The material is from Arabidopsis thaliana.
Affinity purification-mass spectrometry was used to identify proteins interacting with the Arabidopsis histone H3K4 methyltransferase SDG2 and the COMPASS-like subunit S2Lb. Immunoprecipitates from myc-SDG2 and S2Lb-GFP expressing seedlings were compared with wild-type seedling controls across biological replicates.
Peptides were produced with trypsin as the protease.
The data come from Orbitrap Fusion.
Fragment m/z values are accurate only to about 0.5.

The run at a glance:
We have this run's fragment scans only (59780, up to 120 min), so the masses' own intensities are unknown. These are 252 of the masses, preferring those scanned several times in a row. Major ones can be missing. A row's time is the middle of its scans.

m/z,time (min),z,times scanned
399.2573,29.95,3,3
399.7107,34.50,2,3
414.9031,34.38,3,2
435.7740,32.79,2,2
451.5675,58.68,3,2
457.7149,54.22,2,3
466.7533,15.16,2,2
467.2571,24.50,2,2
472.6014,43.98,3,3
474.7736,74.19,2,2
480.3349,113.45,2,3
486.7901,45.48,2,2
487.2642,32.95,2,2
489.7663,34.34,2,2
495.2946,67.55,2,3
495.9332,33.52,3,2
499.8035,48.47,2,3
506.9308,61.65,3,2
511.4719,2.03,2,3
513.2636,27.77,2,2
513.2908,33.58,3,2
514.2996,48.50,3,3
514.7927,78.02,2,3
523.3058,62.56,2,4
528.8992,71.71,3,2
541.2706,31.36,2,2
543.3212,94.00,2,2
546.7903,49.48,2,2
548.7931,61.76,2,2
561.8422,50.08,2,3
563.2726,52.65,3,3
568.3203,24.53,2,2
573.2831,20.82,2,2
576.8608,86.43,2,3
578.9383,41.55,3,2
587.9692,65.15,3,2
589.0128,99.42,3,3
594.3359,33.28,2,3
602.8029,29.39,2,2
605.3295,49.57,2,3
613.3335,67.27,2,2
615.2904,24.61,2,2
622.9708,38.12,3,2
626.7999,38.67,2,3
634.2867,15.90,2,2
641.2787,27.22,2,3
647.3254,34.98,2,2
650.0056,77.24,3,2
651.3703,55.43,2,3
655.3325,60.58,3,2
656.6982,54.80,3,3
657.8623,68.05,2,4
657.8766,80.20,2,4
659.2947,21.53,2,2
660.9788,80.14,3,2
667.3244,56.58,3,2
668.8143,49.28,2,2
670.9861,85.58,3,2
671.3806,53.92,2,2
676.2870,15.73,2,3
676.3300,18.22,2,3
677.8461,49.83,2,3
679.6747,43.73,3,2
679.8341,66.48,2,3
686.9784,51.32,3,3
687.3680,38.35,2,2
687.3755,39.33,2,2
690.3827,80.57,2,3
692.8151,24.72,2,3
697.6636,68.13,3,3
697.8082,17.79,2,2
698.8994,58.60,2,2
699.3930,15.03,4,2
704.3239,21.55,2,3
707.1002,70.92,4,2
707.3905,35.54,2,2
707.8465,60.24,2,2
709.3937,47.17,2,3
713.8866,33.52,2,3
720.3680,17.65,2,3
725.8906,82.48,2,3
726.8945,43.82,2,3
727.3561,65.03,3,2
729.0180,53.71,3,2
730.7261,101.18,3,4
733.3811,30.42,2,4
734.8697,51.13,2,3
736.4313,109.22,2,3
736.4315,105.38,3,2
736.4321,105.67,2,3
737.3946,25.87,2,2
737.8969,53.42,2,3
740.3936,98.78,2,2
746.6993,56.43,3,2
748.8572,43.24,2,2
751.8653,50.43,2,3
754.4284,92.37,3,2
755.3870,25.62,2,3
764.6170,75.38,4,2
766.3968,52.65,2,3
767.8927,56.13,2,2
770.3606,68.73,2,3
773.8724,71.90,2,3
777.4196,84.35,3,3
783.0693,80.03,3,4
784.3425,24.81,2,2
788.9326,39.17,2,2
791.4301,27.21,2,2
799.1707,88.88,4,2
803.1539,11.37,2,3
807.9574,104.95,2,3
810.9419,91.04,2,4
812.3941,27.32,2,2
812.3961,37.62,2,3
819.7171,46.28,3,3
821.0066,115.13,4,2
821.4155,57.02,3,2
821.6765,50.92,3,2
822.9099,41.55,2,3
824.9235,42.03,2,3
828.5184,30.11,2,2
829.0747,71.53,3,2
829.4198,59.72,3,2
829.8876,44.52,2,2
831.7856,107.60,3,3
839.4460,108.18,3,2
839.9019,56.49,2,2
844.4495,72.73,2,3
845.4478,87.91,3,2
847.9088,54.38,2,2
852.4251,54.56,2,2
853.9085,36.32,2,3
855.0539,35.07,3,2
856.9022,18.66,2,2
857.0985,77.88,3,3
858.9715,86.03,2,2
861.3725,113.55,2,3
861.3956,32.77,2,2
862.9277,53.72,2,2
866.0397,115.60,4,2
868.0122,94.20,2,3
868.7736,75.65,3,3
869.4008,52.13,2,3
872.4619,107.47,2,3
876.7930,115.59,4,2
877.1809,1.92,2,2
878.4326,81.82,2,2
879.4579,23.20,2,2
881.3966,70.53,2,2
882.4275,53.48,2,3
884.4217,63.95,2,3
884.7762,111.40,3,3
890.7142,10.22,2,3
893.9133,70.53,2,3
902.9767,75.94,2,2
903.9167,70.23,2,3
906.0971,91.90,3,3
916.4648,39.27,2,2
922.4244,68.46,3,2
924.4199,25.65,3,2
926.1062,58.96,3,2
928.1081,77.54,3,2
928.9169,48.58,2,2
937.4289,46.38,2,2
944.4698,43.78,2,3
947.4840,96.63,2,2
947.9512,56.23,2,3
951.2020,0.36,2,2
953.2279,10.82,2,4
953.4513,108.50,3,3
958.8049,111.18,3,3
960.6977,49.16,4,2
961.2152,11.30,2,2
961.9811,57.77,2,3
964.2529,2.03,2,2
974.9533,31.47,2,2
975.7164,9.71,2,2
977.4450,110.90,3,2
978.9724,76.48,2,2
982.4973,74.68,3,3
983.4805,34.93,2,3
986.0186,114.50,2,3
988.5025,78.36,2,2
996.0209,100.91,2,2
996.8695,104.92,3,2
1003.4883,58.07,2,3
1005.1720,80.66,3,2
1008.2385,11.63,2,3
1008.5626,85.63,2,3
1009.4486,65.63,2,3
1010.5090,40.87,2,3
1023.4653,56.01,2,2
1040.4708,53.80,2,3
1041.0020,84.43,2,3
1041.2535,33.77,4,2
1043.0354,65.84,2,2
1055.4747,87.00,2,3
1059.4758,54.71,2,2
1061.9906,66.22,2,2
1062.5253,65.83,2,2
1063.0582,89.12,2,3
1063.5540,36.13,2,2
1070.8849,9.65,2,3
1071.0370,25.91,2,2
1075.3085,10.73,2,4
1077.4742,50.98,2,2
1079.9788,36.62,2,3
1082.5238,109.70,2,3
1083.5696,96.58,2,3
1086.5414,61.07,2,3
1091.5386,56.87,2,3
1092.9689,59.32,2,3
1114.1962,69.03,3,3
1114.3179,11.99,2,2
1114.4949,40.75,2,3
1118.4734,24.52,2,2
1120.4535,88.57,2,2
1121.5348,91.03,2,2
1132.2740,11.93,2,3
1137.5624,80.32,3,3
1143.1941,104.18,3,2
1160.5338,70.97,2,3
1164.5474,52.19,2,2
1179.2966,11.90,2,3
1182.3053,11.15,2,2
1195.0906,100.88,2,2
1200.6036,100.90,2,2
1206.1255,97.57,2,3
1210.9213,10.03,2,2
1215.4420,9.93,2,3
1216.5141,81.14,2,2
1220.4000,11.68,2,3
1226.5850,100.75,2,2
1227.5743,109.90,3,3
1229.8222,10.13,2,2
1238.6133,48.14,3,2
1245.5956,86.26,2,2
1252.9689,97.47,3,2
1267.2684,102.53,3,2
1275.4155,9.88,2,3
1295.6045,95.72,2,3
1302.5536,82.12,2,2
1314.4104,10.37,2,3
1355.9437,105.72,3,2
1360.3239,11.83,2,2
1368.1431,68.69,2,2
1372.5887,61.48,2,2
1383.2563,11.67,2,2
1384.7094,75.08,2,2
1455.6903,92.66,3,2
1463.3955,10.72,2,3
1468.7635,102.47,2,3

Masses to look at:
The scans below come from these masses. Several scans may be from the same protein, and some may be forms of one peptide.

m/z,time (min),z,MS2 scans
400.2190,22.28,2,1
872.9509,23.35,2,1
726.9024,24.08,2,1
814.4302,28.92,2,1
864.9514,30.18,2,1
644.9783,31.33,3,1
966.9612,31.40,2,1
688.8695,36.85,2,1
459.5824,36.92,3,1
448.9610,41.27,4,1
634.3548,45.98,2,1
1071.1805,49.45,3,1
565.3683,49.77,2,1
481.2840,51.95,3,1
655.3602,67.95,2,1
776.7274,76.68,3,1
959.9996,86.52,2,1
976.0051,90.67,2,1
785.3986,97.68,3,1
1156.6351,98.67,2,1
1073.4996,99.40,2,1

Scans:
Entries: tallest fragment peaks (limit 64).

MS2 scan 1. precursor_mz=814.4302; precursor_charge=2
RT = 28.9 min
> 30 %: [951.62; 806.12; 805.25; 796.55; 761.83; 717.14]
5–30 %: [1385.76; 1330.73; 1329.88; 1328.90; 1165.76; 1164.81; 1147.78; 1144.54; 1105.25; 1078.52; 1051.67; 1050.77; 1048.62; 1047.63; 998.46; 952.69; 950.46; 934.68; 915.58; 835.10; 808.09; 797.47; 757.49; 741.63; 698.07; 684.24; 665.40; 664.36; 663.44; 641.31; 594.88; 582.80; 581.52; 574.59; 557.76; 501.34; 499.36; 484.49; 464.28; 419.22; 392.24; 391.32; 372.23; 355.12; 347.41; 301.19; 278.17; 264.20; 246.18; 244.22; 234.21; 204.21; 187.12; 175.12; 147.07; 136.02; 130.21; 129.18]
Best candidate: DANYNVTLRPHISK, 99%
Source protein: Phosphoenolpyruvate carboxylase 3 (PPC3, Q84VW9)
Assigned peaks: y1-H2O at 129.18; imm Y at 136.02; y1 at 147.07; b2 at 187.12; y2 at 234.21; b3 at 301.19; y3 at 347.41; b4 at 464.28; y4 at 484.49; y5 at 581.52; y11++ at 664.36; b12++ at 698.07; b13++ at 741.63; precursor-H2O++ at 805.25; y8-NH3 at 934.68; y8 at 951.62; y8 iso1 at 952.69; b9 at 1047.63; y9 at 1050.77; b10 at 1144.54; y10-NH3 at 1147.78; y10 at 1164.81; y10 iso1 at 1165.76

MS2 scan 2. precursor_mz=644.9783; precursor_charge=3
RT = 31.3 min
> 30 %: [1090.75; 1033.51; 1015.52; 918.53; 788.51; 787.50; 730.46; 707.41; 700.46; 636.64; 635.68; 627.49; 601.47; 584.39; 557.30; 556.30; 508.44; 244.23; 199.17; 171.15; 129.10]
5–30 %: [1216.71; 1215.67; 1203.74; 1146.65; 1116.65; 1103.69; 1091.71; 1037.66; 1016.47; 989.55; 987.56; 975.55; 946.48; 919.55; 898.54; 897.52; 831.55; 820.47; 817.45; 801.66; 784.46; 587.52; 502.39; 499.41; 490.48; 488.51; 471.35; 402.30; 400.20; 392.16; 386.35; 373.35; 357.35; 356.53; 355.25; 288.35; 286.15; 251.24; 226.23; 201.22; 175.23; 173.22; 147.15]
Best candidate: RNDNTESESLSVVEEPK, 99%
Source protein: P-loop containing nucleoside triphosphate hydrolases superfamily protein (MEE13.8, F4K1G7)
Assigned peaks: a1 or y1-H2O at 129.10; y1 at 147.15; y2-H2O at 226.23; y2 at 244.23; y3-H2O at 355.25; y3 at 373.35; b3 at 386.35; y4 at 502.39; b9-H2O++ at 508.44; y5-NH3 or b5-NH3 at 584.39; y5 at 601.47; y6 at 700.46; b13-H2O++ at 707.41; b6 at 730.46; y7 at 787.50; y7 iso1 at 788.51; b7 at 817.45; b8 at 946.48; y9 at 987.56; b9-H2O at 1015.52; b9-H2O iso1 at 1016.47; b9 at 1033.51; y10 at 1116.65; b10 at 1146.65; y11 at 1203.74

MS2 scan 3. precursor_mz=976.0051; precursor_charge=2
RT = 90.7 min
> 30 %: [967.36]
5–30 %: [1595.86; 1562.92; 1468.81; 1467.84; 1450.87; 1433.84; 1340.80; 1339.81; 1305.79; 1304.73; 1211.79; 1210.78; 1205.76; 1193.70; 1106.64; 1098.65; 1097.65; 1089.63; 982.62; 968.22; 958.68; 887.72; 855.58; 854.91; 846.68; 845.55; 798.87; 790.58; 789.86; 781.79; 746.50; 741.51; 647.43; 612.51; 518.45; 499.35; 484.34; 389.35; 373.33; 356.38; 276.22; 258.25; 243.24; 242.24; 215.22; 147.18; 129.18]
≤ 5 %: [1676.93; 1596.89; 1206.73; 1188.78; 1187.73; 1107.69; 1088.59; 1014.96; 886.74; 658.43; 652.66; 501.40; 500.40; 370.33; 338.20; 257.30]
Best candidate: ELIQQELDHVVEELEK, 99%
Source protein: Aspartokinase 1, chloroplastic (AK1, Q9LYU8)
Assigned peaks: y1-H2O at 129.18; y1 at 147.18; a2 at 215.22; b2 at 243.24; y2-H2O at 258.25; y2 at 276.22; b3-H2O at 338.20; b3 at 356.38; y3 at 389.35; b4 at 484.34; y4-NH3 at 501.40; y4 at 518.45; b5 at 612.51; y5 at 647.43; b6 at 741.51; y6 at 746.50; y13++ at 798.87; y7 at 845.55; y14++ at 854.91; precursor-H2O++ at 967.36; y8 at 982.62; b9-H2O at 1088.59; b9-NH3 at 1089.63; y9 at 1097.65; y9 iso1 at 1098.65; b9 at 1106.64; b9 iso1 at 1107.69; b10-H2O at 1187.73; y10-NH3 at 1193.70; b10 at 1205.76; b10 iso1 at 1206.73; y10 at 1210.78; y10 iso1 at 1211.79; b11 at 1304.73; b11 iso1 at 1305.79; y11 at 1339.81; y11 iso1 at 1340.80; b12 at 1433.84; y12-NH3 at 1450.87; y12 at 1467.84; y12 iso1 at 1468.81; b13 at 1562.92; y13 at 1595.86; y13 iso1 at 1596.89

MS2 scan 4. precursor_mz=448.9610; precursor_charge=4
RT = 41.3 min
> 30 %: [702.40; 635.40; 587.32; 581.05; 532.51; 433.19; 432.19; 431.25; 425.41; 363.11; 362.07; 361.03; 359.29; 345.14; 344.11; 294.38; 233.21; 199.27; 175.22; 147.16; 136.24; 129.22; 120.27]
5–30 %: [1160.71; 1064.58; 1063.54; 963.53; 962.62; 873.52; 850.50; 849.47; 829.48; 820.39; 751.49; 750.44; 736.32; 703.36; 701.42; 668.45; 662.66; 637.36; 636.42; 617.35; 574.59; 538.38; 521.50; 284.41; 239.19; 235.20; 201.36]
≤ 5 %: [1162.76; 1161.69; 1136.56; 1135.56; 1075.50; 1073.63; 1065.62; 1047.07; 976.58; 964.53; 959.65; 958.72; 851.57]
Best candidate: AC[+57.0215]THYPTLFDHFQR, 99%
Source protein: P-loop containing nucleoside triphosphate hydrolases superfamily protein (MEE13.8, F4K1G7)
Assigned peaks: imm F at 120.27; imm Y at 136.24; y1 at 175.22; y4++ at 294.38; y6++ at 425.41; y12+++ at 521.50; y8++ at 532.51; y9++ at 581.05; y4 at 587.32; y10++ at 662.66; y5 at 702.40; y5 iso1 at 703.36; y6 at 849.47; y6 iso1 at 850.50; y7 at 962.62; y7 iso1 at 963.53; y8 at 1063.54; y8 iso1 at 1064.58; b9-H2O at 1073.63; y9 at 1160.71; y9 iso1 at 1161.69

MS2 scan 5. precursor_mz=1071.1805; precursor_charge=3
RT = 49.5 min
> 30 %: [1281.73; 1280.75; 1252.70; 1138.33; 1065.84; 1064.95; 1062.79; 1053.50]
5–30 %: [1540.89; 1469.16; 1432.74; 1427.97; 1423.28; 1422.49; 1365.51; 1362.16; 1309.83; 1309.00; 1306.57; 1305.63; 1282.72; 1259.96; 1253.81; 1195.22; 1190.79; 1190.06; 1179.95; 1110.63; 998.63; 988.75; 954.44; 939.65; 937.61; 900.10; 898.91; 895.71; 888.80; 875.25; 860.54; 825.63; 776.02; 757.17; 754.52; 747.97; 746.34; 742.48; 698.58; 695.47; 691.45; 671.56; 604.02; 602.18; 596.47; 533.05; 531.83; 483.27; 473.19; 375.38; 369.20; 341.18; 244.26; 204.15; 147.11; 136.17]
Best candidate: SSGHNLVELPNAGHHVQEDC[+57.0215]GEELGGIISR, 90%
Source protein: AT4g12830/T20K18_180 (At4g12830, Q93ZN4)
Assigned peaks: a2 at 147.11; a3 at 204.15; y2-H2O at 244.26; a4 at 341.18; b4 at 369.20; y3 at 375.38; b5 at 483.27; y6 at 602.18; b7 at 695.47; b15++ at 776.02; b16++ at 825.63; y16++ at 900.10; b9 at 937.61; b18++ at 954.44; y21++ at 1138.33; y11 at 1190.79; y12 at 1305.63; y12 iso1 at 1306.57; y24++ at 1309.00; y25++ at 1365.51; y26++ at 1422.49

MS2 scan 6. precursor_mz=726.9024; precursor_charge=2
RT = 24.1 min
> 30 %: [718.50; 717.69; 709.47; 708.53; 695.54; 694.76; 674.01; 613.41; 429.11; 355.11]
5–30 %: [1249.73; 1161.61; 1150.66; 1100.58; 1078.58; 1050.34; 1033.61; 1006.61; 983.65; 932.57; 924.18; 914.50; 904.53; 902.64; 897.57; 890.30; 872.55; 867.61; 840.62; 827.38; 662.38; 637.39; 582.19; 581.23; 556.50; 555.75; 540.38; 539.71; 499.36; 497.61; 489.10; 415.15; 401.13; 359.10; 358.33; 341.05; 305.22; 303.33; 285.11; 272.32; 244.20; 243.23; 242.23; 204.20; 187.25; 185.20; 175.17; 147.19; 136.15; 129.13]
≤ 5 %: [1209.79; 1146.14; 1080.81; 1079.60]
Best candidate: RPVM[+15.9949]IVQGPPGTGK, 98%
Source protein: P-loop containing nucleoside triphosphate hydrolases superfamily protein (MEE13.8, F4K1G7)
Assigned peaks: a1 or y1-H2O at 129.13; y1 at 147.19; y2-NH3 at 187.25; y2 at 204.20; y3 at 305.22; y6 at 556.50; y7 or b5 at 613.41; precursor-H2O++ at 717.69; b7 or y9 at 840.62; b8 at 897.57; y11 at 1100.58; b12 at 1249.73

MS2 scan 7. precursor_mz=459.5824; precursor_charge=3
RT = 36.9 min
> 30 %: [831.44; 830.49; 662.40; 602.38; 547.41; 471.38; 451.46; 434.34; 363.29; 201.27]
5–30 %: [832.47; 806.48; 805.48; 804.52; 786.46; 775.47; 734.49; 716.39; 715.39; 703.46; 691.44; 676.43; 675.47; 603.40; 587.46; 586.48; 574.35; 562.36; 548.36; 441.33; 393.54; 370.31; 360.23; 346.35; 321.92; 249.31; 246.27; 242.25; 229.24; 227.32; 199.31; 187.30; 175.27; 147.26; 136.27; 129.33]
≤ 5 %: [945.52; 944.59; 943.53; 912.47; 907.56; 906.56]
Best candidate: RNVTMLDIASTR, 99%
Source protein: Aspartokinase 1, chloroplastic (AK1, Q9LYU8) (or a close relative)
Assigned peaks: b2++ at 136.27; y1 at 175.27; y3 at 363.29; b3 at 370.31; y4 at 434.34; b4 at 471.38; y5 at 547.41; y5 iso1 at 548.36; a5 at 574.35; b5 at 602.38; b5 iso1 at 603.40; y6 at 662.40; b6 at 715.39; b6 iso1 at 716.39; y7 at 775.47; b7 at 830.49; b7 iso1 at 831.44; y8 at 906.56; y8 iso1 at 907.56; b8 at 943.53; b8 iso1 at 944.59

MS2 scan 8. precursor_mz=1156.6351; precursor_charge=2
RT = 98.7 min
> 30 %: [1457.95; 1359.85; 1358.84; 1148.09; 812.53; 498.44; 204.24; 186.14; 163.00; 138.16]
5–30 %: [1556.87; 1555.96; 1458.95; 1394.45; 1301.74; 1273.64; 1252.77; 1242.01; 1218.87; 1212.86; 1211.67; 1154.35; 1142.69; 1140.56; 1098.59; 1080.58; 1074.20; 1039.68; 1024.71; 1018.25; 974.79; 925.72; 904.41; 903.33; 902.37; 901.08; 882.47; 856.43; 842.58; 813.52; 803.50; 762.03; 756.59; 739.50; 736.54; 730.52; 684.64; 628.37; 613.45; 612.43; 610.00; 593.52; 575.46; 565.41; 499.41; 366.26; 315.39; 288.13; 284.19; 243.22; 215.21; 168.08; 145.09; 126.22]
Best candidate: EILSNAQVVFATNIGAADPLIR, 99%
Source protein: P-loop containing nucleoside triphosphate hydrolases superfamily protein (MEE13.8, F4K1G7)
Assigned peaks: a2 at 215.21; b2 at 243.22; y2 at 288.13; y4 at 498.44; y4 iso1 at 499.41; y5 at 613.45; b6 at 628.37; b7-NH3 at 739.50; b7 at 756.59; y8 at 812.53; y8 iso1 at 813.52; y9 at 925.72; y10 at 1039.68; y11 at 1140.56; precursor-H2O++ at 1148.09; y12 at 1211.67; y12 iso1 at 1212.86; b12 at 1273.64; y13 at 1358.84; y14 at 1457.95; y14 iso1 at 1458.95

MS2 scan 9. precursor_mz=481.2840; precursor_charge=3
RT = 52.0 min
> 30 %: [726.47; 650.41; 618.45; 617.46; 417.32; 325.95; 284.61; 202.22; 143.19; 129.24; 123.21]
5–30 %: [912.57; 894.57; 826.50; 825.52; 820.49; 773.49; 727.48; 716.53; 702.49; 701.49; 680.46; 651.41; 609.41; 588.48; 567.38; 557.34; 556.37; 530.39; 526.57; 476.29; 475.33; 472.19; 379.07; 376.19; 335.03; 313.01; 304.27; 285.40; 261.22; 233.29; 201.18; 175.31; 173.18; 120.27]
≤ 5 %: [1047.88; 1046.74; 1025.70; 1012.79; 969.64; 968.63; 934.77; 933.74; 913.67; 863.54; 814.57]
Best candidate: KALEGGLGVSLLER, 99%
Source protein: P-loop containing nucleoside triphosphate hydrolases superfamily protein (MEE13.8, F4K1G7)
Assigned peaks: y1 at 175.31; y2 at 304.27; y3 at 417.32; y9++ at 472.19; precursor-H2O+++ at 475.33; y4 at 530.39; b6 at 556.37; b6 iso1 at 557.34; y5 at 617.46; y5 iso1 at 618.45; y6 at 716.53; b8 at 726.47; b8 iso1 at 727.48; y7 at 773.49; b9 at 825.52; b9 iso1 at 826.50; b10-H2O at 894.57; b10 at 912.57; b10 iso1 at 913.67; b11 at 1025.70

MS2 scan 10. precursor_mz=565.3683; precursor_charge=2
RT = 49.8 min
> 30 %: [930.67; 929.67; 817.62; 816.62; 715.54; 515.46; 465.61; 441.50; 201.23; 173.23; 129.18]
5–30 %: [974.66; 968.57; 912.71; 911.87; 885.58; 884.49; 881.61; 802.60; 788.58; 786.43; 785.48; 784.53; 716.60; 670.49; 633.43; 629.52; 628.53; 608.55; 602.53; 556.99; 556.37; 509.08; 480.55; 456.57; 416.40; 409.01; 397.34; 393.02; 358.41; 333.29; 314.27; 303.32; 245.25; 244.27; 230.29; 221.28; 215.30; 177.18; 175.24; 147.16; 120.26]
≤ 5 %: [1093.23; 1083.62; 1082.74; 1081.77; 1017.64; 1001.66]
Best candidate: SILTSIVLKR, 99%
Source protein: Aspartokinase 1, chloroplastic (AK1, Q9LYU8)
Assigned peaks: a2 at 173.23; y1 at 175.24; b2 at 201.23; y2 at 303.32; b3 at 314.27; y6++ at 358.41; b4-H2O at 397.34; y7++ at 409.01; y3 at 416.40; y8-H2O++ at 456.57; y8++ at 465.61; y4 at 515.46; precursor-H2O++ at 556.37; y5 at 628.53; y5 iso1 at 629.52; y6 at 715.54; y6 iso1 at 716.60; y7 at 816.62; y7 iso1 at 817.62; y8-NH3 at 912.71; y8 at 929.67; y8 iso1 at 930.67

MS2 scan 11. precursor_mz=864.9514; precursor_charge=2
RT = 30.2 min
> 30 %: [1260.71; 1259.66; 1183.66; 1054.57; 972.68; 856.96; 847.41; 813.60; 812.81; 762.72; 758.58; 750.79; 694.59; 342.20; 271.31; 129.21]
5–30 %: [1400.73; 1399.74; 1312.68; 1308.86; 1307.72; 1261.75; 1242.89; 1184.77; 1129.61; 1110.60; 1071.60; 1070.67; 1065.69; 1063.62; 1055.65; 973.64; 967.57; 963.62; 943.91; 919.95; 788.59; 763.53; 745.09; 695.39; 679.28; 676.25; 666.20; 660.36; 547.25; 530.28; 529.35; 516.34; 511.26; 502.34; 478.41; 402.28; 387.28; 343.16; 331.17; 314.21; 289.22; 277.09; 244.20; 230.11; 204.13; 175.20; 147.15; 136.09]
Best candidate: AAQAKPVQGVLGMDSEK, 90%
Source protein: P-loop containing nucleoside triphosphate hydrolases superfamily protein (MEE13.8, F4K1G7)
Assigned peaks: y1-H2O at 129.21; y1 at 147.15; b3 at 271.31; a4 at 314.21; b4 at 342.20; y4 at 478.41; y6 at 666.20; y13++ at 694.59; y10 or b11 at 1063.62; y12 at 1259.66; y12 iso1 at 1260.71

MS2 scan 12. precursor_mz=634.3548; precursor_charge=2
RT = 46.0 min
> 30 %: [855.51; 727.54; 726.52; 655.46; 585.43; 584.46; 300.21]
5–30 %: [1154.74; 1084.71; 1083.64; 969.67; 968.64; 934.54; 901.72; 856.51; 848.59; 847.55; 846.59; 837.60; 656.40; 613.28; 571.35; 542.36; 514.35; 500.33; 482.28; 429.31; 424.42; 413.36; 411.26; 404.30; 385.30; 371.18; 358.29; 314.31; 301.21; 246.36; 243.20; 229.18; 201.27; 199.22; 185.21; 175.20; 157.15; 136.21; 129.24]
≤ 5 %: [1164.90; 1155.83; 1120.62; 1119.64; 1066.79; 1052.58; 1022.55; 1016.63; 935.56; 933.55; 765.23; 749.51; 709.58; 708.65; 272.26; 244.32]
Best candidate: LADLEAAPAAVAR, 99%
Source protein: Phosphoenolpyruvate carboxylase 3 (PPC3, Q84VW9) (or a close relative)
Assigned peaks: y1-H2O or a2 at 157.15; y1 at 175.20; b2 at 185.21; y2-NH3 at 229.18; y2 at 246.36; a3 at 272.26; b3 at 300.21; a4 at 385.30; b4 at 413.36; a5 at 514.35; b5 at 542.36; y6 at 584.46; y6 iso1 at 585.43; b6 at 613.28; y7 at 655.46; y7 iso1 at 656.40; y8 at 726.52; y8 iso1 at 727.54; y9-H2O at 837.60; y9 at 855.51; y9 iso1 at 856.51; y10 at 968.64; y10 iso1 at 969.67; b11 at 1022.55; y11 at 1083.64; y11 iso1 at 1084.71; y12 at 1154.74; y12 iso1 at 1155.83

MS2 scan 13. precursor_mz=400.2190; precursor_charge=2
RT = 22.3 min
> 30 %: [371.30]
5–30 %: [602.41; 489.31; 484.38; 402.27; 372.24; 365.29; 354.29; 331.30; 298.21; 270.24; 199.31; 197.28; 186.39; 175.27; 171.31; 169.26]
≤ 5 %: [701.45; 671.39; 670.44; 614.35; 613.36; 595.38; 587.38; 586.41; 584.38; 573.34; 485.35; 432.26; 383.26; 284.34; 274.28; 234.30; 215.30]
Best candidate: EGEIPVR, 99%
Source protein: Aspartokinase 1, chloroplastic (AK1, Q9LYU8)
Assigned peaks: b2-H2O at 169.26; y1 at 175.27; y2 at 274.28; b3-H2O or y5-H2O++ at 298.21; y3-NH3 at 354.29; y3 at 371.30; y3 iso1 at 372.24; y4 at 484.38; y4 iso1 at 485.35; y5-H2O at 595.38; y5 at 613.36; y5 iso1 at 614.35; y6 at 670.44; y6 iso1 at 671.39

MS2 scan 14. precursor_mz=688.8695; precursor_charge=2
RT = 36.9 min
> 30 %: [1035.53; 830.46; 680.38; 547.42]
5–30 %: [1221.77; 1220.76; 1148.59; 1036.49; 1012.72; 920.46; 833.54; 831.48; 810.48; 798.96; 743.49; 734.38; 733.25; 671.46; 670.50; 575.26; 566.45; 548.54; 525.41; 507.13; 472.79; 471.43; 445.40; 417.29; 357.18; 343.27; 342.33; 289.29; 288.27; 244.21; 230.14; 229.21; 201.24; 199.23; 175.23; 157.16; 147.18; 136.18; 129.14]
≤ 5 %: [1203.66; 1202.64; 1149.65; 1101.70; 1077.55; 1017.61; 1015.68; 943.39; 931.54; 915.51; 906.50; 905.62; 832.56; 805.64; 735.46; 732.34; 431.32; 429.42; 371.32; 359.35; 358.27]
Same neutral mass as scan 7, at another charge and at about the same time. Recurring here: that scan's b4, b7, b8, y1 and y5.
Best candidate: RNVTMLDIASTR, 98%
Source protein: Aspartokinase 1, chloroplastic (AK1, Q9LYU8) (or a close relative)
Assigned peaks: a1 at 129.14; y1-H2O at 157.16; y1 at 175.23; a3 at 342.33; y4-NH3 at 417.29; b4 at 471.43; y5 at 547.42; y5 iso1 at 548.54; b7 at 830.46; b7 iso1 at 831.48; b8 at 943.39; b10 at 1101.70; y11 at 1220.76; y11 iso1 at 1221.77

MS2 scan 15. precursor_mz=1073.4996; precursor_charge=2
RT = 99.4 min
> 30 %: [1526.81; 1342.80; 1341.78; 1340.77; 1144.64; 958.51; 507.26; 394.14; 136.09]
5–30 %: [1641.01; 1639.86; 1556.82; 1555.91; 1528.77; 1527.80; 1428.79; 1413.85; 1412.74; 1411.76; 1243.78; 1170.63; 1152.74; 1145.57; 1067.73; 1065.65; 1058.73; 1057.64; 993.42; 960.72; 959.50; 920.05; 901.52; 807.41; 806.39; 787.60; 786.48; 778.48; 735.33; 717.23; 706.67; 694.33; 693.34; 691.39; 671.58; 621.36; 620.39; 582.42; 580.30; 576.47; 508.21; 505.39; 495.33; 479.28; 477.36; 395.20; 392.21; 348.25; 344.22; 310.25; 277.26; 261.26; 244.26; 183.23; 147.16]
Best candidate: DDYLIDAPVSVGDGFSFSGGK, 99%
Source protein: AT4g12830/T20K18_180 (At4g12830, Q93ZN4)
Assigned peaks: imm Y at 136.09; y1 at 147.16; y3-NH3 at 244.26; y3 at 261.26; y4 at 348.25; b3 at 394.14; b3 iso1 at 395.20; y5-H2O at 477.36; a4 at 479.28; y5 at 495.33; b4 at 507.26; b4 iso1 at 508.21; y6 at 582.42; b5 at 620.39; b5 iso1 at 621.36; y15++ at 706.67; b6 at 735.33; a7 at 778.48; y8 at 786.48; y8 iso1 at 787.60; b7 at 806.39; b7 iso1 at 807.41; y9 at 901.52; y10 at 958.51; y10 iso1 at 959.50; y11 at 1057.64; y11 iso1 at 1058.73; y12 at 1144.64; y12 iso1 at 1145.57; b11-H2O at 1170.63; y13 at 1243.78; y14 at 1340.77; y14 iso1 at 1341.78; y15 at 1411.76; y15 iso1 at 1412.74; y16 at 1526.81; y16 iso1 at 1527.80; y17 at 1639.86; y17 iso1 at 1641.01

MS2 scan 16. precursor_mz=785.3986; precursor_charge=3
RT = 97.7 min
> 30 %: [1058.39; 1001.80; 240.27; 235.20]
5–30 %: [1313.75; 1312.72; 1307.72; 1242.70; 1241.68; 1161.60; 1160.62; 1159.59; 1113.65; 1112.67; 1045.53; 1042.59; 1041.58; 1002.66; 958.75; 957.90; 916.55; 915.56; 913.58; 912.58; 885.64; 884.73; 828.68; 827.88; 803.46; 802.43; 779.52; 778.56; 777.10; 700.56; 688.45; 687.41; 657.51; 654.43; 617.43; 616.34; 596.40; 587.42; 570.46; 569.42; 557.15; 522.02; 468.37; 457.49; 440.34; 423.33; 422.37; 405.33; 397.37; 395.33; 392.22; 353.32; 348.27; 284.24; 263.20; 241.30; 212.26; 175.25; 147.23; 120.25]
Best candidate: [+26.0157]-VNISFIVNEAEAEGC[+57.0215]VQALHK, 90%
Source protein: Aspartokinase 1, chloroplastic (AK1, Q9LYU8)
Assigned peaks: imm F at 120.25; y1 at 147.23; a2 at 212.26; b2 at 240.27; y2 at 284.24; y6++ at 348.27; b3 at 353.32; y3 at 397.37; b4-H2O at 422.37; b4 at 440.34; y4 at 468.37; b5-H2O at 569.42; b5-H2O iso1 at 570.46; b5 at 587.42; y5 at 596.40; b6 at 700.56; y14++ at 778.56; y15++ at 827.88; y16++ at 884.73; y8 at 912.58; y18++ at 1001.80; y9 at 1041.58; y19++ at 1058.39; y10 at 1112.67; y11 at 1241.68; y12 at 1312.72

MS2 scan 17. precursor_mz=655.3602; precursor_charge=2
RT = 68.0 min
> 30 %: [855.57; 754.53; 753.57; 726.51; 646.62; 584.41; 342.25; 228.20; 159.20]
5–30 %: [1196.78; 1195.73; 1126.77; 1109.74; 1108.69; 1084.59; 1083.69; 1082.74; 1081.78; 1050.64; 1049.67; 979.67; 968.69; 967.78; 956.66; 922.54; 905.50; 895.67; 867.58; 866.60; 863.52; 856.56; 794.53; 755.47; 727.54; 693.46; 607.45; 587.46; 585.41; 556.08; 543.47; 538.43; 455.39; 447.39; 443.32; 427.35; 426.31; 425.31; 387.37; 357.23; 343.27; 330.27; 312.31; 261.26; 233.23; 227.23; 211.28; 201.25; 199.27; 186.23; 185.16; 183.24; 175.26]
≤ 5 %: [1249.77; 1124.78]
Against scan 12, the neutral mass is about 42.01 Da heavier. Shared peaks include that scan's y1, y8, y9 and y11. Moved by the same mass: that scan's b2 to 227.23, b3 to 342.25, b4 to 455.39.
Best candidate: [+42.0106]-LADLEAAPAAVAR, 75%; something unlisted, 25%
Source protein: Phosphoenolpyruvate carboxylase 3 (PPC3, Q84VW9) (or a close relative), if the peptide is right
Assigned peaks: y1 at 175.26; a2 at 199.27; b2 at 227.23; y2-H2O at 228.20; b3 at 342.25; b4 at 455.39; y6 or b5 at 584.41; precursor-H2O++ at 646.62; y8 at 726.51; y8 iso1 at 727.54; y9 at 855.57; y9 iso1 at 856.56; y11 at 1083.69; y11 iso1 at 1084.59

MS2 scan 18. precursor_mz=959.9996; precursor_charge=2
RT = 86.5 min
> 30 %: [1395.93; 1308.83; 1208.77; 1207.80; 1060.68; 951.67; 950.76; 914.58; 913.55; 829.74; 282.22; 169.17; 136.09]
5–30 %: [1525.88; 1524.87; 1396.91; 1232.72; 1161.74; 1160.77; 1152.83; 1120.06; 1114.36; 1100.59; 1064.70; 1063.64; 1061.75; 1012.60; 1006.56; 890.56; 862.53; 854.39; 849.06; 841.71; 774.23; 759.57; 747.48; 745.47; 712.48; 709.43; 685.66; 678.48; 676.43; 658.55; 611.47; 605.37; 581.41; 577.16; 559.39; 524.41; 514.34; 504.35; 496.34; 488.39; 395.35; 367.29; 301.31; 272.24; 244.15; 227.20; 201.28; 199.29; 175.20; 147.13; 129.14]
Best candidate: PALIESTFFPALQGENGK, 99%
Source protein: Tryptophan--tRNA ligase, cytoplasmic (At3g04600, Q9SR15)
Assigned peaks: y1-H2O at 129.14; y1 at 147.13; b2 at 169.17; b3 at 282.22; y3-NH3 at 301.31; a4 at 367.29; b4 at 395.35; a5 at 496.34; y5 at 504.35; b5 at 524.41; b6 at 611.47; b7 at 712.48; y7 at 745.47; y9 at 913.55; y9 iso1 at 914.58; precursor-H2O++ at 950.76; b9 at 1006.56; y10 at 1060.68; y10 iso1 at 1061.75; y11 at 1207.80; y11 iso1 at 1208.77; y12 at 1308.83; y13 at 1395.93; y13 iso1 at 1396.91; y14 at 1524.87; y14 iso1 at 1525.88

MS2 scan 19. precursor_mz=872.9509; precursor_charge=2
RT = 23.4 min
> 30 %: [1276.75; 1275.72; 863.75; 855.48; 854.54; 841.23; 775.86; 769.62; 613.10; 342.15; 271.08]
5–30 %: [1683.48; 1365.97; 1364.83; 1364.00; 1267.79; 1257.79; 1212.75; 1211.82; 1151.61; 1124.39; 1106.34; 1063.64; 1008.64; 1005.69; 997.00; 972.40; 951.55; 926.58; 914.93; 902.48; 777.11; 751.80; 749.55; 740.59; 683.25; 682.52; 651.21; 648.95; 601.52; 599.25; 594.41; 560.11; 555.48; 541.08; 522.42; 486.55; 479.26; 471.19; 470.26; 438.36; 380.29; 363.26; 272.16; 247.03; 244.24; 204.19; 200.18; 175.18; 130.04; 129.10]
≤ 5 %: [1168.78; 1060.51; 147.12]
Compared with scan 11, this peptide measures about 16.00 Da heavier. Recurring here: that scan's b3, b4 and y1. Shifted by that mass: scan 11's y6 to 682.52, y12 to 1275.72.
Best candidate: AAQAKPVQGVLGM[+15.9949]DSEK, 99%
Source protein: P-loop containing nucleoside triphosphate hydrolases superfamily protein (MEE13.8, F4K1G7)
Assigned peaks: y1-H2O at 129.10; y1 at 147.12; b3 at 271.08; b4 at 342.15; y3 at 363.26; b5 at 470.26; y6 at 682.52; precursor-H2O++ at 863.75; y9 at 951.55; b11 at 1063.64; y12-H2O at 1257.79; b13 at 1267.79; y12 at 1275.72; y12 iso1 at 1276.75; b14-H2O at 1364.83; b14-H2O iso1 at 1365.97

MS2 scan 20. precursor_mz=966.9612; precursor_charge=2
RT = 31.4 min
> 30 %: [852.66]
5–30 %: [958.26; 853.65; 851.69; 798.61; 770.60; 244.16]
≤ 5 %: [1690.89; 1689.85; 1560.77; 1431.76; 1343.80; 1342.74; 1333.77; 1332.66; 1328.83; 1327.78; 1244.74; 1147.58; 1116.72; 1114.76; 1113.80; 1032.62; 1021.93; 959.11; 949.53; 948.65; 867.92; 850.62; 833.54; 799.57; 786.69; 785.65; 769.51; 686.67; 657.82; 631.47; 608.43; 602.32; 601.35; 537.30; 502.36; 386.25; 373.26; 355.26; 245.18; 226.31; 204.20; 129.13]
Best candidate: unknown

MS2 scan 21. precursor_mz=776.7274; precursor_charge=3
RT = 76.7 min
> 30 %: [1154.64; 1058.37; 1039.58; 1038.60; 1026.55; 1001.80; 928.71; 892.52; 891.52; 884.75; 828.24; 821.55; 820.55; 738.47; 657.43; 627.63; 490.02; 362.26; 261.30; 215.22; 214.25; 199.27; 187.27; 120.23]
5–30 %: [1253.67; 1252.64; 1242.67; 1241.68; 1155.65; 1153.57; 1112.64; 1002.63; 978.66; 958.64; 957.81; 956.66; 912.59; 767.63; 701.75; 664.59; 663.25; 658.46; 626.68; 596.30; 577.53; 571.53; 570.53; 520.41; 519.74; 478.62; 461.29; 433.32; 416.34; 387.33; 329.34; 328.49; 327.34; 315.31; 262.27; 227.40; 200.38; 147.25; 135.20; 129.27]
Relative to scan 16, the neutral mass is about 26.01 Da lighter. Recurring here: that scan's y5, y8, y10, y11, y15++, y16++, y18++ and y19++. Shifted by that mass: scan 16's b2 to 214.25, b3 to 327.34.
Best candidate: VNISFIVNEAEAEGC[+57.0215]VQALHK, 99%
Source protein: Aspartokinase 1, chloroplastic (AK1, Q9LYU8)
Assigned peaks: imm F at 120.23; y1 at 147.25; y3++ at 199.27; b2 at 214.25; b3 at 327.34; y5 at 596.30; y15++ at 828.24; y16++ at 884.75; y8 at 912.59; y18++ at 1001.80; y19++ at 1058.37; y10 at 1112.64; y11 at 1241.68; y11 iso1 at 1242.67

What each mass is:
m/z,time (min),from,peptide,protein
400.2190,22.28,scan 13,EGEIPVR,AK1
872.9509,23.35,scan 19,AAQAKPVQGVLGM[+15.9949]DSEK,MEE13.8
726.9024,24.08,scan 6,RPVM[+15.9949]IVQGPPGTGK,MEE13.8
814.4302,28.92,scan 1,DANYNVTLRPHISK,PPC3
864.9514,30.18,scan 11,AAQAKPVQGVLGMDSEK,MEE13.8
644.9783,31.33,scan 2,RNDNTESESLSVVEEPK,MEE13.8
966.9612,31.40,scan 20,unassigned,-
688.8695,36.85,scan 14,RNVTMLDIASTR,AK1 (or a close relative)
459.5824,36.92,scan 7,RNVTMLDIASTR,AK1 (or a close relative)
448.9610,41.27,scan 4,AC[+57.0215]THYPTLFDHFQR,MEE13.8
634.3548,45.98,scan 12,LADLEAAPAAVAR,PPC3 (or a close relative)
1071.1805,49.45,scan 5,SSGHNLVELPNAGHHVQEDC[+57.0215]GEELGGIISR,AT4g12830/T20K18_180 (Q93ZN4)
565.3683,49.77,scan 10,SILTSIVLKR,AK1
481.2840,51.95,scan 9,KALEGGLGVSLLER,MEE13.8
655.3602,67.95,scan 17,[+42.0106]-LADLEAAPAAVAR (uncertain),"PPC3 (or a close relative), if the peptide is right"
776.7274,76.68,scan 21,VNISFIVNEAEAEGC[+57.0215]VQALHK,AK1
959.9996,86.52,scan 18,PALIESTFFPALQGENGK,At3g04600
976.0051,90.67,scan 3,ELIQQELDHVVEELEK,AK1
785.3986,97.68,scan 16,[+26.0157]-VNISFIVNEAEAEGC[+57.0215]VQALHK,AK1
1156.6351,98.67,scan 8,EILSNAQVVFATNIGAADPLIR,MEE13.8
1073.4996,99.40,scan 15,DDYLIDAPVSVGDGFSFSGGK,AT4g12830/T20K18_180 (Q93ZN4)

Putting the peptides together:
- Scans 1 and 12: 2 peptides of Phosphoenolpyruvate carboxylase 3 (PPC3, Q84VW9). These scans cover residues 565-577 and 911-924 of its 968 residues. 1 of the peptides could also come from a close relative. Scan 17 may belong here too.
- Scans 2, 4, 6, 8, 9, 11 and 19: 6 peptides of P-loop containing nucleoside triphosphate hydrolases superfamily protein (MEE13.8, F4K1G7). These scans cover residues 81-97, 184-197, 240-256, 503-516, 636-657 and 705-718 of its 961 residues.
- Scans 3, 7, 10, 13, 14, 16 and 21: 5 peptides of Aspartokinase 1, chloroplastic (AK1, Q9LYU8). These scans cover residues 360-366, 389-409, 454-469 and 519-539 of its 569 residues. 1 of the peptides could also come from a close relative.
- Scans 5 and 15: 2 peptides of AT4g12830/T20K18_180 (At4g12830, Q93ZN4). These scans cover residues 51-71 and 356-385 of its 393 residues.